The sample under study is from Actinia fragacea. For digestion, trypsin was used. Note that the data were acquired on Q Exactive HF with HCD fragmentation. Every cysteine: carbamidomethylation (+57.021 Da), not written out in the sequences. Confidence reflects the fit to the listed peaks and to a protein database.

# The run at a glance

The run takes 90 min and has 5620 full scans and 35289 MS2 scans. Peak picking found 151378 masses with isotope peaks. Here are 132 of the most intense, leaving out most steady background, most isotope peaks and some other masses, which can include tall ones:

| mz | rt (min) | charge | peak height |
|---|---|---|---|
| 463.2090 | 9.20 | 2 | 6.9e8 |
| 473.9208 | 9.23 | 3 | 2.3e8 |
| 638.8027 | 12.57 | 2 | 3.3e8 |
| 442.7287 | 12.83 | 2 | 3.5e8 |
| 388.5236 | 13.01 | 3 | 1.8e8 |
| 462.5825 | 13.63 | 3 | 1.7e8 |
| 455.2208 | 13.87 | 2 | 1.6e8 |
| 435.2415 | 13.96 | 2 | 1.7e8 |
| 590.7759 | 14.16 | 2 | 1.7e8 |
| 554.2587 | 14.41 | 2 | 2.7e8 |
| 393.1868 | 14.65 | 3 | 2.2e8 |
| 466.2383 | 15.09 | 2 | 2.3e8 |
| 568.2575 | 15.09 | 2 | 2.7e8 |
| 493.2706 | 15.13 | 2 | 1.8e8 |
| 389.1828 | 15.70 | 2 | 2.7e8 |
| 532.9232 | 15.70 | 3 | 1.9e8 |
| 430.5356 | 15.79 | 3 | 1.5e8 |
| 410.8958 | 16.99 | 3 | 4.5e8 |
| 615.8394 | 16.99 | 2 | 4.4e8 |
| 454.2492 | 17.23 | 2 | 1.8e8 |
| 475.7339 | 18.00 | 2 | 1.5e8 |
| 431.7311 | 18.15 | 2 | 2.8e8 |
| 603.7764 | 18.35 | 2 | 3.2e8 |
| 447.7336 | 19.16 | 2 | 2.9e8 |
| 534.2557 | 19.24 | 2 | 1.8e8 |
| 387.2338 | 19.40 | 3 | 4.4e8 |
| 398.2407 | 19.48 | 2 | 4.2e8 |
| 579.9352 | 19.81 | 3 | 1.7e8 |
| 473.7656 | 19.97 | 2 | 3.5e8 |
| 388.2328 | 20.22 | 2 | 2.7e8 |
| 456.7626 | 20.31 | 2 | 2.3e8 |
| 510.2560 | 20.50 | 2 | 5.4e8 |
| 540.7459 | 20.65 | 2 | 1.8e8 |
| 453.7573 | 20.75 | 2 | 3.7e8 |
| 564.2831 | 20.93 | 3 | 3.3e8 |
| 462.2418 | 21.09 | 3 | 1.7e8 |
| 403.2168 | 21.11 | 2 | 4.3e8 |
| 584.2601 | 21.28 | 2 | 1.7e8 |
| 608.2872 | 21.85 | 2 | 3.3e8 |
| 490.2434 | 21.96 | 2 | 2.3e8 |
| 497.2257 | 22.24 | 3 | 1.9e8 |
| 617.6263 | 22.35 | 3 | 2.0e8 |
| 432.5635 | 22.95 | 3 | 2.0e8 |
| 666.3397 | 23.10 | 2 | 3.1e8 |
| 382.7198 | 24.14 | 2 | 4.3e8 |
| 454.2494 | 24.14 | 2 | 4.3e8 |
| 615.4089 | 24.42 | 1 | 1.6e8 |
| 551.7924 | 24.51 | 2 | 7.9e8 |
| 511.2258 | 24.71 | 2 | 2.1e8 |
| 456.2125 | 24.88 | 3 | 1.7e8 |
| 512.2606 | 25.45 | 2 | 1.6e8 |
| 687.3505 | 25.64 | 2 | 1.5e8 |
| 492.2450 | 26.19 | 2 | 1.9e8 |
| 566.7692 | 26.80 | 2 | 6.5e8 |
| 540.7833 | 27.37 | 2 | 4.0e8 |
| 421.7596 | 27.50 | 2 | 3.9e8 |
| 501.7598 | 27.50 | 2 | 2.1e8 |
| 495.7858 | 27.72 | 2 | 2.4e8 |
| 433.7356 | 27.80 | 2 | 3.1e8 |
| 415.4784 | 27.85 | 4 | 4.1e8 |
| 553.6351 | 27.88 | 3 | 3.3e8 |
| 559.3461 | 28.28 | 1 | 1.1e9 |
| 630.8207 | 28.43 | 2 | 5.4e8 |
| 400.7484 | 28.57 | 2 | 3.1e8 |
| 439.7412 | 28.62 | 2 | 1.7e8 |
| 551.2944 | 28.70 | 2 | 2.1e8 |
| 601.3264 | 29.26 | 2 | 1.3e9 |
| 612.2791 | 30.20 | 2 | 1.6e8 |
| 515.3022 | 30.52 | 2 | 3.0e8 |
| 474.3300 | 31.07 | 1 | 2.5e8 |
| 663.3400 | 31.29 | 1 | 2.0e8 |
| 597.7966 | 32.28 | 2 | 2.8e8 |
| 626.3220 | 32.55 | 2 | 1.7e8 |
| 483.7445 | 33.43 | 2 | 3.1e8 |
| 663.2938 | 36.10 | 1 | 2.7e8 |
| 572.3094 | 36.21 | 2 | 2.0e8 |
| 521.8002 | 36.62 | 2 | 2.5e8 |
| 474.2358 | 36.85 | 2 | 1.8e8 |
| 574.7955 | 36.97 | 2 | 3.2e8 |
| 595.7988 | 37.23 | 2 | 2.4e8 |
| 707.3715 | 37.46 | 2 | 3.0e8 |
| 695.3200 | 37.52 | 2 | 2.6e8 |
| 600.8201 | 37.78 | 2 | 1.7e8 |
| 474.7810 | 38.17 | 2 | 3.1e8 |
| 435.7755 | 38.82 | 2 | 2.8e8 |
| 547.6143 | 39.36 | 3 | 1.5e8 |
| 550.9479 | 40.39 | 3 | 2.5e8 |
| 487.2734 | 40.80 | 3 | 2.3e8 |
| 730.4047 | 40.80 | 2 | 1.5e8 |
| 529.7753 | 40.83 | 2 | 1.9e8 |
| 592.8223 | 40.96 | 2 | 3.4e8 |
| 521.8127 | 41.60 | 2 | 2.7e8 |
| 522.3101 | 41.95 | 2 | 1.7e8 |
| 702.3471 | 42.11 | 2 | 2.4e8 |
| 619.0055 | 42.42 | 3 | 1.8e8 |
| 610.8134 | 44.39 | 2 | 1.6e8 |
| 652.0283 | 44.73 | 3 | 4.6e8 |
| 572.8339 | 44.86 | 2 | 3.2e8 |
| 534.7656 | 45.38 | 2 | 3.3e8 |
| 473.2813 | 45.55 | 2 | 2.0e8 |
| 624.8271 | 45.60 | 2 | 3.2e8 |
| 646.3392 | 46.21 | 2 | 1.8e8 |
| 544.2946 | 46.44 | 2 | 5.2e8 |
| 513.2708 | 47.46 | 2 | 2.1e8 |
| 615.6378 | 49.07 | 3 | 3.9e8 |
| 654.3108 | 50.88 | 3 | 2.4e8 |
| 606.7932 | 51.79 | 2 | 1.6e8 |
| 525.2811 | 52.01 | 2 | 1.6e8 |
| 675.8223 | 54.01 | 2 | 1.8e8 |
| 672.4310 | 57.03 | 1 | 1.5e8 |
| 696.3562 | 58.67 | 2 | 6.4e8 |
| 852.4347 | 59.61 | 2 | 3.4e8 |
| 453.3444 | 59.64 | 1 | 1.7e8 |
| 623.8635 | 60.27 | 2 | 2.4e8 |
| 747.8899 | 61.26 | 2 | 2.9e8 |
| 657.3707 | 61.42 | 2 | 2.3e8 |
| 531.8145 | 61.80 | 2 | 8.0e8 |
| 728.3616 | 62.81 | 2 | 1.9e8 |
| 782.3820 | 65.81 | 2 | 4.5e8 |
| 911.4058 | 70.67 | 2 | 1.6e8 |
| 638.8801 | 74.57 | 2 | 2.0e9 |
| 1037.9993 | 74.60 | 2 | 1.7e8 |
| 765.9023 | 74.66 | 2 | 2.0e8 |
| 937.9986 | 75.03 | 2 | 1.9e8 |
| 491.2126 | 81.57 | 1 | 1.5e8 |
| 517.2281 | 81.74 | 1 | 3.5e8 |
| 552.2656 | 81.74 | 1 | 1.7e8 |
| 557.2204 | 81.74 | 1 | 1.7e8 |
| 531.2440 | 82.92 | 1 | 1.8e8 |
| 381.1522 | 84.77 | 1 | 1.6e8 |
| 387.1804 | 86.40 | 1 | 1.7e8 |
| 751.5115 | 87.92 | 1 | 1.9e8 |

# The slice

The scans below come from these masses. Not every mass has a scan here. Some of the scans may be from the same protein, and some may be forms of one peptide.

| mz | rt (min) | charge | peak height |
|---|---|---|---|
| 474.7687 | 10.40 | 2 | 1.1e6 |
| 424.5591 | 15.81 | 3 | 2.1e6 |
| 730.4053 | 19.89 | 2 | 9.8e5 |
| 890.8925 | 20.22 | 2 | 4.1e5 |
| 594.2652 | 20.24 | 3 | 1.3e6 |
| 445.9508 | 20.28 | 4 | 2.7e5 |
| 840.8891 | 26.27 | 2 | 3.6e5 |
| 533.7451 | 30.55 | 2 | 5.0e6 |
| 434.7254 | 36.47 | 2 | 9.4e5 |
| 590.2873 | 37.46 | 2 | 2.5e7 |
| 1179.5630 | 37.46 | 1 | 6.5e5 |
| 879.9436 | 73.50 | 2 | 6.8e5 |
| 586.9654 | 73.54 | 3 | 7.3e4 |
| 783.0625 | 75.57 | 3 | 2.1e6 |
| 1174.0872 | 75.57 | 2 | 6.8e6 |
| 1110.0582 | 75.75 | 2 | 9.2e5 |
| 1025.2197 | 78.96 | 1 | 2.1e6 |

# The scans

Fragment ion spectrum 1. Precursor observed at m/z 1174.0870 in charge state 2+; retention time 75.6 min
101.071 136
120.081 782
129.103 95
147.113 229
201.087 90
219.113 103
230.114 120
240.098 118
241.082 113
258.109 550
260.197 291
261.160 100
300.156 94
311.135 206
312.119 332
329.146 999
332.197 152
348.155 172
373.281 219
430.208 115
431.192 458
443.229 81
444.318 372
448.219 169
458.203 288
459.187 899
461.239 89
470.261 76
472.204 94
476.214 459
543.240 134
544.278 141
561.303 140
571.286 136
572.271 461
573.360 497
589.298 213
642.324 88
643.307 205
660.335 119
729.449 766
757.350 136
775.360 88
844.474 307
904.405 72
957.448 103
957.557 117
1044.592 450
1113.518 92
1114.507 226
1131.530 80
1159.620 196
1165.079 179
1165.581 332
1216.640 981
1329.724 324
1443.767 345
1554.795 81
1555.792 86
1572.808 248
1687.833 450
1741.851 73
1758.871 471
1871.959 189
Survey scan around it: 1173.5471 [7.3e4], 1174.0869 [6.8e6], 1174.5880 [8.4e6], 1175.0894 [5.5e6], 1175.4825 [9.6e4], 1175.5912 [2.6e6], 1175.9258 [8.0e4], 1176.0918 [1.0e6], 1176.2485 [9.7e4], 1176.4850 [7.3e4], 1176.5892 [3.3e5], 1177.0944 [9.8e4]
Candidates:
1. QEAFLADENLGDSLDGVEALIK, firm, 99%
Source protein: Spectrin alpha chain, non-erythrocytic 1-like (LOC116308157, A0A6P8J9G7, Actinia tenebrosa)
Assigned peaks: 101.071: a1, 120.081: Imm-F, 129.103: y1-H2O, 147.113: y1, 201.087: internal EA, 219.113: internal AF, 230.114: a2, 240.098: b2-H2O, 241.082: b2-NH3, 258.109: b2, 260.197: y2, 261.160: internal FL, 300.156: internal LAD, 311.135: b3-H2O, 312.119: b3-NH3, 329.146: b3, 332.197: internal AFL, 348.155: internal EAF, 373.281: y3, 444.318: y4, 448.219: a4, 458.203: b4-H2O, 459.187: b4-NH3, 461.239: internal EAFL, 472.204: internal DENL, 476.214: b4, 561.303: a5, 571.286: b5-H2O, 572.271: b5-NH3, 573.360: y5, 589.298: b5, 642.324: b6-H2O, 643.307: b6-NH3, 660.335: b6, 729.449: y7, 757.350: b7-H2O, 775.360: b7, 844.474: y8, 904.405: b8, 957.557: y9, 1044.592: y10, 1113.518: b10-H2O, 1114.507: b10-NH3, 1131.530: b10, 1159.620: y11, 1165.079: p-H2O^2, 1165.581: p-NH3^2, 1216.640: y12, 1329.724: y13, 1443.767: y14, 1554.795: y15-H2O, 1555.792: y15-NH3, 1572.808: y15, 1687.833: y16, 1741.851: y17-NH3, 1758.871: y17, 1871.959: y18

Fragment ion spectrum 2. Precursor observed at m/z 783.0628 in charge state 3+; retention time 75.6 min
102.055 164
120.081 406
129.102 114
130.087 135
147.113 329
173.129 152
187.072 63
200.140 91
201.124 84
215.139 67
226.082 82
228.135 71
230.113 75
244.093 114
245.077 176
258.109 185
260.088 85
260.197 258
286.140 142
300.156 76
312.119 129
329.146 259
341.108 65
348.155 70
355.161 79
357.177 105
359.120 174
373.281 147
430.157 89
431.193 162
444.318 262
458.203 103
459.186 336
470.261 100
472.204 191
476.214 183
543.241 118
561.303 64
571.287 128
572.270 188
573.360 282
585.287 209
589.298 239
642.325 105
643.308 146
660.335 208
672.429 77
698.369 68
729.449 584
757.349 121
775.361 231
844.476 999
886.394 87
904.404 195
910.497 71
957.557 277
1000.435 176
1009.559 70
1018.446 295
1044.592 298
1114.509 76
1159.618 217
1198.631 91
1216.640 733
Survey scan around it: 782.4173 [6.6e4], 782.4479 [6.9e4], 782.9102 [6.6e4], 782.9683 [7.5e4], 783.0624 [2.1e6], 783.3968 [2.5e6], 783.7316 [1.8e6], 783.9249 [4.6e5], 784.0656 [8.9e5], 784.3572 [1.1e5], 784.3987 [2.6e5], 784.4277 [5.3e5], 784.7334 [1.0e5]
Same neutral mass as scan 1, in a different charge state and at about the same time. Recurring here: that scan's y4, y5, y7, y8, y9, y10, y11 and y12.
Candidates:
1. QEAFLADENLGDSLDGVEALIK, firm, 99%
Source protein: Spectrin alpha chain, non-erythrocytic 1-like (LOC116308157, A0A6P8J9G7, Actinia tenebrosa)
Assigned peaks: 102.055: Imm-E, 120.081: Imm-F, 129.102: y1-H2O, 130.087: y1-NH3, 147.113: y1, 173.129: internal SL-CO, 187.072: internal AD, 200.140: internal NL-CO, 201.124: internal SL, 226.082: internal EN-H2O, 228.135: internal NL, 230.113: a2, 244.093: internal EN, 245.077: internal DE, 258.109: b2, 260.088: internal GDS, 260.197: y2, 286.140: internal LGD, 300.156: internal LAD, 312.119: b3-NH3, 329.146: b3, 341.108: internal DEN-H2O, 348.155: internal EAF, 357.177: internal ENL, 359.120: internal DEN, 373.281: y3, 430.157: internal ADEN, 444.318: y4, 458.203: b4-H2O, 459.186: b4-NH3, 472.204: internal DENL, 476.214: b4, 561.303: a5, 571.287: b5-H2O, 572.270: b5-NH3, 573.360: y5, 589.298: b5, 642.325: b6-H2O, 643.308: b6-NH3, 660.335: b6, 672.429: y6, 729.449: y7, 757.349: b7-H2O, 775.361: b7, 844.476: y8, 886.394: b8-H2O, 904.404: b8, 957.557: y9, 1000.435: b9-H2O, 1018.446: b9, 1044.592: y10, 1114.509: b10-NH3, 1159.618: y11, 1198.631: y12-H2O, 1216.640: y12

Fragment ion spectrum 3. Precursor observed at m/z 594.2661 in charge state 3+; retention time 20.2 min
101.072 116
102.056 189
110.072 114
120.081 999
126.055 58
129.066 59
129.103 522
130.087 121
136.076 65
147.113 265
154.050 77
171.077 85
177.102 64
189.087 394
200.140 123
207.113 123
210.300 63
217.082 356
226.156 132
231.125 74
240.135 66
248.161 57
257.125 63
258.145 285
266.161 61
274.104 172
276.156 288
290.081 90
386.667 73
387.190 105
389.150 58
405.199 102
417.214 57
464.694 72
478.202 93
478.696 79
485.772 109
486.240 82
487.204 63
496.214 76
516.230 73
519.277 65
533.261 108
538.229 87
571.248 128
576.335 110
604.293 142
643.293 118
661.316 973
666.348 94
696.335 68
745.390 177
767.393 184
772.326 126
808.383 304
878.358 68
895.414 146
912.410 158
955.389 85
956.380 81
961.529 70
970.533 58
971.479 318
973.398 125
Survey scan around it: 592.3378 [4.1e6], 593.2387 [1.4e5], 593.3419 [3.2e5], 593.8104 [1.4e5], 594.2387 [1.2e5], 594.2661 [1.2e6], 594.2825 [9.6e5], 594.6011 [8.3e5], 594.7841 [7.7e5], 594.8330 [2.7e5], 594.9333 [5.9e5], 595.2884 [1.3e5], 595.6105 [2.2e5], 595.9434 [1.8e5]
Candidates:
1. KHDDFENSFGAQEEK, firm, 99%
Source protein: Spectrin alpha chain, non-erythrocytic 1-like (LOC116308157, A0A6P8J9G7, Actinia tenebrosa)
Assigned peaks: 101.072: Imm-Q, 102.056: Imm-E, 110.072: Imm-H, 120.081: Imm-F, 129.066: internal GA, 129.103: y1-H2O, 130.087: y1-NH3, 147.113: y1, 257.125: internal GAQ, 258.145: y2-H2O, 266.161: b2, 276.156: y2, 386.667: b6^2, 387.190: y3-H2O, 405.199: y3, 478.202: b4-H2O, 478.696: b8-NH3^2, 487.204: b8^2, 496.214: b4, 516.230: y4-NH3, 533.261: y4, 604.293: y5, 661.316: y6, 772.326: b6, 808.383: y7, 895.414: y8, 955.389: b8-H2O, 956.380: b8-NH3, 973.398: b8

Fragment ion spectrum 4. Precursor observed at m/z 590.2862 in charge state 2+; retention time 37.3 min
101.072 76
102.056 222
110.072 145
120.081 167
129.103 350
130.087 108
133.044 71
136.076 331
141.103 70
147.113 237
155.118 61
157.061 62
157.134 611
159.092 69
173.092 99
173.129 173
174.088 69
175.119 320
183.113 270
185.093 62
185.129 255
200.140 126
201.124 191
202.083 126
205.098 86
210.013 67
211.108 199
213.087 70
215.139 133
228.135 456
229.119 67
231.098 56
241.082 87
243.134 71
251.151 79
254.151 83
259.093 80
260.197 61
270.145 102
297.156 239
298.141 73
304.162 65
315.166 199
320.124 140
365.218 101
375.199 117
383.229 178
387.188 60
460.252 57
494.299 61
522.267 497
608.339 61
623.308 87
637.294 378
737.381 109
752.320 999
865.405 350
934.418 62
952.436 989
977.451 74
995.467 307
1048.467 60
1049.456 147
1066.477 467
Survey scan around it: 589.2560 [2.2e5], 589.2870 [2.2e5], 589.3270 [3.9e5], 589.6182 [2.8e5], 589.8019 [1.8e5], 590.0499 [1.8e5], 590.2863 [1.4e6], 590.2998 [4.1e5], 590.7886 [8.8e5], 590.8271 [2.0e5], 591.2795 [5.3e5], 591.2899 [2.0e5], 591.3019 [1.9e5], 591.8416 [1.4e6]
Candidates:
1. INSIDDFAER, firm, 99%
Source protein: Spectrin alpha chain, non-erythrocytic 1-like (LOC116308157, A0A6P8J9G7, Actinia tenebrosa)
Assigned peaks: 102.056: Imm-E, 120.081: Imm-F, 173.129: internal SI-CO, 174.088: internal NS-CO, 175.119: y1, 183.113: internal SI-H2O, 200.140: a2, 201.124: internal SI, 202.083: internal NS, 211.108: b2-NH3, 228.135: b2, 229.119: internal ID, 297.156: b3-H2O, 298.141: b3-NH3, 304.162: y2, 315.166: b3, 375.199: y3, 522.267: y4, 637.294: y5, 752.320: y6, 865.405: y7, 934.418: y8-H2O, 952.436: y8, 1048.467: y9-H2O, 1049.456: y9-NH3, 1066.477: y9

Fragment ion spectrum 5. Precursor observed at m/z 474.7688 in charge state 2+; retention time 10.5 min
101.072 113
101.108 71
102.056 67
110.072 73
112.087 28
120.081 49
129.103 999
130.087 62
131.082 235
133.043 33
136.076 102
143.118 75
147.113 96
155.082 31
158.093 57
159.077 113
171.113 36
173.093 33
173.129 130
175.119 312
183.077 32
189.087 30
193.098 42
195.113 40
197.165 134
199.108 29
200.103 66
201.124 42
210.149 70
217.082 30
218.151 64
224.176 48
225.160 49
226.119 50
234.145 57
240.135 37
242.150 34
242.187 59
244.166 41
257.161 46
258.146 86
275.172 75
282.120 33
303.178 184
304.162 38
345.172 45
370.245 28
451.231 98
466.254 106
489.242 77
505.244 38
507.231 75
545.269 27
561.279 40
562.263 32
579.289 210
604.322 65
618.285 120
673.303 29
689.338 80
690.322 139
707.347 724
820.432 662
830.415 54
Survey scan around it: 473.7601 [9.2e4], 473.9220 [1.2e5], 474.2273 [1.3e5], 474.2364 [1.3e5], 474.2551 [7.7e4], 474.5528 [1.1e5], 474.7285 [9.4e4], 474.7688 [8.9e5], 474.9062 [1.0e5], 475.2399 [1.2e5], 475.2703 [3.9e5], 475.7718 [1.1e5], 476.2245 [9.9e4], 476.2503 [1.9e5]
Candidates:
1. KLQQFER, firm, 99%
Source protein: Spectrin alpha chain, non-erythrocytic 1-like (LOC116308157, A0A6P8J9G7, Actinia tenebrosa)
Assigned peaks: 101.072: Imm-Q, 101.108: a1, 102.056: Imm-E, 112.087: Imm-R-NH3, 120.081: Imm-F, 158.093: y1-NH3, 175.119: y1, 224.176: b2-H2O, 225.160: b2-NH3, 242.150: internal LQ, 242.187: b2, 304.162: y2, 345.172: y5-H2O^2, 370.245: b3, 451.231: y3, 466.254: p-NH3^2, 561.279: y4-H2O, 562.263: y4-NH3, 579.289: y4, 689.338: y5-H2O, 690.322: y5-NH3, 707.347: y5, 820.432: y6

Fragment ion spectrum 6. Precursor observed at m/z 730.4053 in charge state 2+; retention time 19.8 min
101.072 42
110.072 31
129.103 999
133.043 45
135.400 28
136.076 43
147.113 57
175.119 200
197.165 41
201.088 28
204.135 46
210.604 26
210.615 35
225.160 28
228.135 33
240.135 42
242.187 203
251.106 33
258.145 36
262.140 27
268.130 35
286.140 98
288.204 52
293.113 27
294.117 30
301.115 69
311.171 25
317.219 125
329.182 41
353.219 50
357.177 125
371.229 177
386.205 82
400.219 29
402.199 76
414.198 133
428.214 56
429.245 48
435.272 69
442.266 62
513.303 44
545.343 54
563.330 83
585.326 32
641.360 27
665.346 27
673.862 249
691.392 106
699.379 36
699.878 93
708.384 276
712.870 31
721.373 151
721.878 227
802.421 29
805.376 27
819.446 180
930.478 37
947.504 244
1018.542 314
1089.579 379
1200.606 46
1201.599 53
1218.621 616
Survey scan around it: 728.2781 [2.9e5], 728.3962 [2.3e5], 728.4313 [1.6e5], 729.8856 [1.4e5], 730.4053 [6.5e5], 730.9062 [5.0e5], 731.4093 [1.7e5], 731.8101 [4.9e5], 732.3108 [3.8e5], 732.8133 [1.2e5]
Candidates:
1. LKEAAQQQQFIR, firm, 99%
Source protein: Spectrin alpha chain, non-erythrocytic 1-like (LOC116308157, A0A6P8J9G7, Actinia tenebrosa)
Assigned peaks: 101.072: Imm-Q, 175.119: y1, 201.088: internal EA, 225.160: b2-NH3, 240.135: internal KE-H2O, 242.187: b2, 258.145: internal KE, 288.204: y2, 311.171: internal KEA-H2O, 329.182: internal KEA, 353.219: b3-H2O, 371.229: b3, 400.219: internal KEAA, 435.272: y3, 442.266: b4, 513.303: b5, 563.330: y4, 641.360: b6, 665.346: y11-NH3^2, 673.862: y11^2, 691.392: y5, 802.421: y6-NH3, 819.446: y6, 930.478: y7-NH3, 947.504: y7, 1018.542: y8, 1089.579: y9, 1200.606: y10-H2O, 1201.599: y10-NH3, 1218.621: y10

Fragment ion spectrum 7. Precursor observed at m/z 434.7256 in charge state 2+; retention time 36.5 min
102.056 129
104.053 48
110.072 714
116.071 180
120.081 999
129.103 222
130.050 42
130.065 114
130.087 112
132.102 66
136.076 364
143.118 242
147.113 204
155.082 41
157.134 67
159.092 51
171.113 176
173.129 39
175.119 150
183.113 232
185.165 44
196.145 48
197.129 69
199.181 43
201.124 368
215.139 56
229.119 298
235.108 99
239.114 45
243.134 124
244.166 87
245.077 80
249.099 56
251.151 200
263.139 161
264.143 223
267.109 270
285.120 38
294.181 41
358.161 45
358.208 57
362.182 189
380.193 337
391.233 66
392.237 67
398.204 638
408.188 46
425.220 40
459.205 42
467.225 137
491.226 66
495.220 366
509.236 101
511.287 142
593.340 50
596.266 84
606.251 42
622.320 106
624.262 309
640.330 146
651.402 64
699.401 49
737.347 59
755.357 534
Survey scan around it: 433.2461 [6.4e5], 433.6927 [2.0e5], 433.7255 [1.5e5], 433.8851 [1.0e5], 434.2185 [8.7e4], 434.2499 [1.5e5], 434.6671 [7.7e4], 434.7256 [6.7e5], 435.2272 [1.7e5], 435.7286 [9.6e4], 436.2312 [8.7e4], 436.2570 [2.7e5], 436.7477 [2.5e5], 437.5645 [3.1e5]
Candidates:
1. LDELHEL, firm, 98%
Source protein: Spectrin alpha chain, non-erythrocytic 1-like (LOC116308157, A0A6P8J9G7, Actinia tenebrosa)
Assigned peaks: 102.056: Imm-E, 110.072: Imm-H, 132.102: y1, 201.124: a2, 229.119: b2, 243.134: y2-H2O, 358.161: b3, 380.193: y3-H2O, 398.204: y3, 495.220: internal DELH, 509.236: internal ELHE, 511.287: y4, 622.320: y5-H2O, 640.330: y5, 737.347: b6, 755.357: y6

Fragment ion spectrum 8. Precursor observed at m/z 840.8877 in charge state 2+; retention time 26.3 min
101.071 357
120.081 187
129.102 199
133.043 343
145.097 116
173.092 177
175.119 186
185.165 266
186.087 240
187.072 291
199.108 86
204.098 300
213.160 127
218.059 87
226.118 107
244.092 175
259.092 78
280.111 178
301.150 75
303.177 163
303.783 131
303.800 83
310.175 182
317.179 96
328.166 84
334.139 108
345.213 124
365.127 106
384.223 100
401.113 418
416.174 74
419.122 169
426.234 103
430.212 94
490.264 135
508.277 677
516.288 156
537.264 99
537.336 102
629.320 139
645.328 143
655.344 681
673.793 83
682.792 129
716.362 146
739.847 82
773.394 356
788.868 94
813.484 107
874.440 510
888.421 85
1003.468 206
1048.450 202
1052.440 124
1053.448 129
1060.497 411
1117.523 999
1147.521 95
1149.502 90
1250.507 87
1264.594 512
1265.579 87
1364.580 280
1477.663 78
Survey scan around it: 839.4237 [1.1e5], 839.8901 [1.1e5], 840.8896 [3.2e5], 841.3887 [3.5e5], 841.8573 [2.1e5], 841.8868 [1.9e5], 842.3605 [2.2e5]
Candidates:
1. TAQDESYKEPTNLQG, firm, 99%
Source protein: Spectrin alpha chain, non-erythrocytic 1-like (LOC116308157, A0A6P8J9G7, Actinia tenebrosa)
Assigned peaks: 101.071: Imm-Q, 145.097: a2, 173.092: b2, 186.087: y2-H2O, 187.072: y2-NH3, 204.098: y2, 301.150: b3, 317.179: y3, 416.174: b4, 629.320: y6, 673.793: b12-H2O^2, 682.792: b12^2, 1052.440: b9, 1053.448: b9 M+1, 1149.502: b10, 1265.579: y11, 1364.580: b12, 1477.663: b13

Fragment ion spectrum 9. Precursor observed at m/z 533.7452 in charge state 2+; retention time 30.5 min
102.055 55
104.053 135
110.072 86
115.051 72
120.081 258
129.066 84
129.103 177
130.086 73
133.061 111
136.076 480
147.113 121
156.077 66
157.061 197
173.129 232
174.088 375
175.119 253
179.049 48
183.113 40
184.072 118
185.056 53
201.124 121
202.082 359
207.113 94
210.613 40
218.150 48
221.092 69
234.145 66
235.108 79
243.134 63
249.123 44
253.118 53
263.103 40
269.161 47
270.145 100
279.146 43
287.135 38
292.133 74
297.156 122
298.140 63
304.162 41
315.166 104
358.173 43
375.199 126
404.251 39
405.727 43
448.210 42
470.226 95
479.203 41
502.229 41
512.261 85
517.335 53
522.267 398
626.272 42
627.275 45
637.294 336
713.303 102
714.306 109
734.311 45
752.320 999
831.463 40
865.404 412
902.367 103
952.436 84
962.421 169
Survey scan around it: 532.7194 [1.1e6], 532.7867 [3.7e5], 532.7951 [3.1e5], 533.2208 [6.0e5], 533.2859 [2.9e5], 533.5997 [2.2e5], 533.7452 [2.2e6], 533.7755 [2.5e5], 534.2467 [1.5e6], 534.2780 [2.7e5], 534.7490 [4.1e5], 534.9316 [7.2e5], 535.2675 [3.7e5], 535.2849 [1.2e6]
Compared with scan 4, this peptide measures about 113.08 Da lighter. The peaks in common include that scan's y1, y2, y3, y4, y5, y6, y7 and y8. Shifted by that mass: that scan's b3 to 202.082 (b2 here).
Candidates:
1. NSIDDFAER, firm, 99%
Source protein: Spectrin alpha chain, non-erythrocytic 1-like (LOC116308157, A0A6P8J9G7, Actinia tenebrosa)
Assigned peaks: 102.055: Imm-E, 120.081: Imm-F, 173.129: internal SI-CO, 174.088: a2, 175.119: y1, 183.113: internal SI-H2O, 184.072: b2-H2O, 185.056: b2-NH3, 201.124: internal SI, 202.082: b2, 235.108: internal DF-CO, 263.103: internal DF, 287.135: y2-NH3, 297.156: b3-H2O, 298.140: b3-NH3, 304.162: y2, 315.166: b3, 358.173: y3-NH3, 375.199: y3, 522.267: y4, 637.294: y5, 734.311: y6-H2O, 752.320: y6, 865.404: y7, 952.436: y8

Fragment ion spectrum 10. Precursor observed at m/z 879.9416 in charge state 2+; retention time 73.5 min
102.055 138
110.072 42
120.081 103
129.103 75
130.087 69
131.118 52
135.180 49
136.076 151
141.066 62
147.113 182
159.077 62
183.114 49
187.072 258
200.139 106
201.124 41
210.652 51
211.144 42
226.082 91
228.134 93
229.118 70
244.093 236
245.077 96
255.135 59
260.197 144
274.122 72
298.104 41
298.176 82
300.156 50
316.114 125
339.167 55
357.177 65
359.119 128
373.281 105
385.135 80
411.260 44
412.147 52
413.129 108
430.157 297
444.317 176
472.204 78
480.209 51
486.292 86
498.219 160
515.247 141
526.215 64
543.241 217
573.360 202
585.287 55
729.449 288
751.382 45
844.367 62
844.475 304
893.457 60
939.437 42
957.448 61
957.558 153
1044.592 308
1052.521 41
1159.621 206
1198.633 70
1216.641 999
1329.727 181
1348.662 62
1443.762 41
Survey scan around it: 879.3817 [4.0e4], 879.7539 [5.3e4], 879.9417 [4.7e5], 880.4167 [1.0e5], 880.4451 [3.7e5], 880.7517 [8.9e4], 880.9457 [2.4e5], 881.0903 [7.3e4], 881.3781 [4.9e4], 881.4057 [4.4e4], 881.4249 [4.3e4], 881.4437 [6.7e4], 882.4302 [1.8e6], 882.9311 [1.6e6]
Compared with scan 1, the neutral mass is about 588.29 Da lighter. The peaks in common include that scan's y7, y8, y9, y10, y11, y12, y13 and y14. Moved by the same mass: that scan's b7 to 187.072 (b2 here), b8 to 316.114 (b3 here), b10 to 543.241 (b5 here).
Candidates:
1. ADENLGDSLDGVEALIK, firm, 99%
Source protein: Spectrin alpha chain, non-erythrocytic 1-like (LOC116308157, A0A6P8J9G7, Actinia tenebrosa)
Assigned peaks: 102.055: Imm-E, 129.103: y1-H2O, 130.087: y1-NH3, 147.113: y1, 159.077: a2, 183.114: internal SL-H2O, 187.072: b2, 200.139: internal NL-CO, 201.124: internal SL, 226.082: internal EN-H2O, 228.134: internal NL, 229.118: internal LD, 244.093: internal EN, 245.077: internal DE, 260.197: y2, 298.104: b3-H2O, 300.156: internal VEA, 316.114: b3, 339.167: internal ENL-H2O, 357.177: internal ENL, 359.119: internal DEN, 373.281: y3, 412.147: b4-H2O, 413.129: b4-NH3, 430.157: b4, 444.317: y4, 472.204: internal DENL, 515.247: a5, 526.215: b5-NH3, 543.241: b5, 573.360: y5, 729.449: y7, 844.475: y8, 957.558: y9, 1044.592: y10, 1159.621: y11, 1198.633: y12-H2O, 1216.641: y12, 1329.727: y13, 1443.762: y14

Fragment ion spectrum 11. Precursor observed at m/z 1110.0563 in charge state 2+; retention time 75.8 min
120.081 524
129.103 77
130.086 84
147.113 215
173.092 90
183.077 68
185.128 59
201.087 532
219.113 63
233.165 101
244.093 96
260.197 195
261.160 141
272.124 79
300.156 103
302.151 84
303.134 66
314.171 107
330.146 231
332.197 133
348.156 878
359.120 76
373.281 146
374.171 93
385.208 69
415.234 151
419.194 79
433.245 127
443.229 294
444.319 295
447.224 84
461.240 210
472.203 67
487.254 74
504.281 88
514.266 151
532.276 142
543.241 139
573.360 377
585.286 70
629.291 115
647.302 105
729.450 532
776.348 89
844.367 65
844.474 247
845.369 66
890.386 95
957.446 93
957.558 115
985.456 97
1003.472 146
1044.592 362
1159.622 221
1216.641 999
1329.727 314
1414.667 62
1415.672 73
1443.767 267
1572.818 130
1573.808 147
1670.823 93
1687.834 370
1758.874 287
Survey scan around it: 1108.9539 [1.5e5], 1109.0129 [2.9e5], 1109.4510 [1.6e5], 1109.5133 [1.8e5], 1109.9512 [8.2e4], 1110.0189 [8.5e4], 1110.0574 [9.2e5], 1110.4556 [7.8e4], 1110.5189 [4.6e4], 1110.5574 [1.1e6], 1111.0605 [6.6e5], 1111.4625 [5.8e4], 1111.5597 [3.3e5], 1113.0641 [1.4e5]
Relative to scan 1, this peptide measures about 128.06 Da lighter. Recurring here: scan 1's y10, y11, y12, y13, y14, y15, y16 and y17. Shifted by that mass: that scan's b3 to 201.087 (b2 here), b4 to 348.156 (b3 here), b5 to 461.240 (b4 here), b6 to 532.276 (b5 here), b7 to 647.302 (b6 here).
Candidates:
1. EAFLADENLGDSLDGVEALIK, firm, 99%
Source protein: Spectrin alpha chain, non-erythrocytic 1-like (LOC116308157, A0A6P8J9G7, Actinia tenebrosa)
Assigned peaks: 120.081: Imm-F, 129.103: y1-H2O, 130.086: y1-NH3, 147.113: y1, 173.092: a2, 183.077: b2-H2O, 185.128: internal LA, 201.087: b2, 219.113: internal AF, 233.165: internal FL-CO, 244.093: internal EN, 260.197: y2, 261.160: internal FL, 272.124: internal DGV, 300.156: internal LAD, 314.171: internal EAL, 330.146: b3-H2O, 332.197: internal AFL, 348.156: b3, 359.120: internal DEN, 373.281: y3, 385.208: internal LDGV, 433.245: a4, 443.229: b4-H2O, 444.319: y4, 447.224: internal FLAD, 461.240: b4, 472.203: internal DENL, 504.281: a5, 514.266: b5-H2O, 532.276: b5, 573.360: y5, 629.291: b6-H2O, 647.302: b6, 729.450: y7, 776.348: b7, 844.474: y8, 890.386: b8, 957.558: y9, 985.456: b9-H2O, 1003.472: b9, 1044.592: y10, 1159.622: y11, 1216.641: y12, 1329.727: y13, 1443.767: y14, 1572.818: y15, 1573.808: y15 M+1, 1670.823: y16-NH3, 1687.834: y16, 1758.874: y17

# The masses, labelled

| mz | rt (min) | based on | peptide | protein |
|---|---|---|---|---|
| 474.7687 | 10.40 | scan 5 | KLQQFER | Spectrin alpha chain, non-erythrocytic 1-like (A0A6P8J9G7) |
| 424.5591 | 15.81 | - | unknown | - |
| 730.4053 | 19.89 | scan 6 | LKEAAQQQQFIR | Spectrin alpha chain, non-erythrocytic 1-like (A0A6P8J9G7) |
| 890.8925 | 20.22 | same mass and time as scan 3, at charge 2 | KHDDFENSFGAQEEK | Spectrin alpha chain, non-erythrocytic 1-like (A0A6P8J9G7) |
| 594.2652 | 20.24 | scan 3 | KHDDFENSFGAQEEK | Spectrin alpha chain, non-erythrocytic 1-like (A0A6P8J9G7) |
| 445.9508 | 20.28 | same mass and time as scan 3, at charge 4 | KHDDFENSFGAQEEK | Spectrin alpha chain, non-erythrocytic 1-like (A0A6P8J9G7) |
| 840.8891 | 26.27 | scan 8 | TAQDESYKEPTNLQG | Spectrin alpha chain, non-erythrocytic 1-like (A0A6P8J9G7) |
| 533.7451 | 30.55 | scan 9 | NSIDDFAER | Spectrin alpha chain, non-erythrocytic 1-like (A0A6P8J9G7) |
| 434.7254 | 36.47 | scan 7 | LDELHEL | Spectrin alpha chain, non-erythrocytic 1-like (A0A6P8J9G7) |
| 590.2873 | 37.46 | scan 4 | INSIDDFAER | Spectrin alpha chain, non-erythrocytic 1-like (A0A6P8J9G7) |
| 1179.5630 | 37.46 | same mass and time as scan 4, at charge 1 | INSIDDFAER | Spectrin alpha chain, non-erythrocytic 1-like (A0A6P8J9G7) |
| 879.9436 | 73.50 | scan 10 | ADENLGDSLDGVEALIK | Spectrin alpha chain, non-erythrocytic 1-like (A0A6P8J9G7) |
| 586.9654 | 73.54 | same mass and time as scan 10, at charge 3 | ADENLGDSLDGVEALIK | Spectrin alpha chain, non-erythrocytic 1-like (A0A6P8J9G7) |
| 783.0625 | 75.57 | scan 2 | QEAFLADENLGDSLDGVEALIK | Spectrin alpha chain, non-erythrocytic 1-like (A0A6P8J9G7) |
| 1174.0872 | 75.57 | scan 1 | QEAFLADENLGDSLDGVEALIK | Spectrin alpha chain, non-erythrocytic 1-like (A0A6P8J9G7) |
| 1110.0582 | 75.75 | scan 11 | EAFLADENLGDSLDGVEALIK | Spectrin alpha chain, non-erythrocytic 1-like (A0A6P8J9G7) |
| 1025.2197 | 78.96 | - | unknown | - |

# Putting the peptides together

- Scans 1, 2, 3, 4, 5, 6, 7, 8, 9, 10 and 11: 10 peptides of Spectrin alpha chain, non-erythrocytic 1-like (LOC116308157, A0A6P8J9G7, Actinia tenebrosa). These scans cover residues 489-535, 577-583, 598-612, 656-662 and 677-688 of its 2414 residues.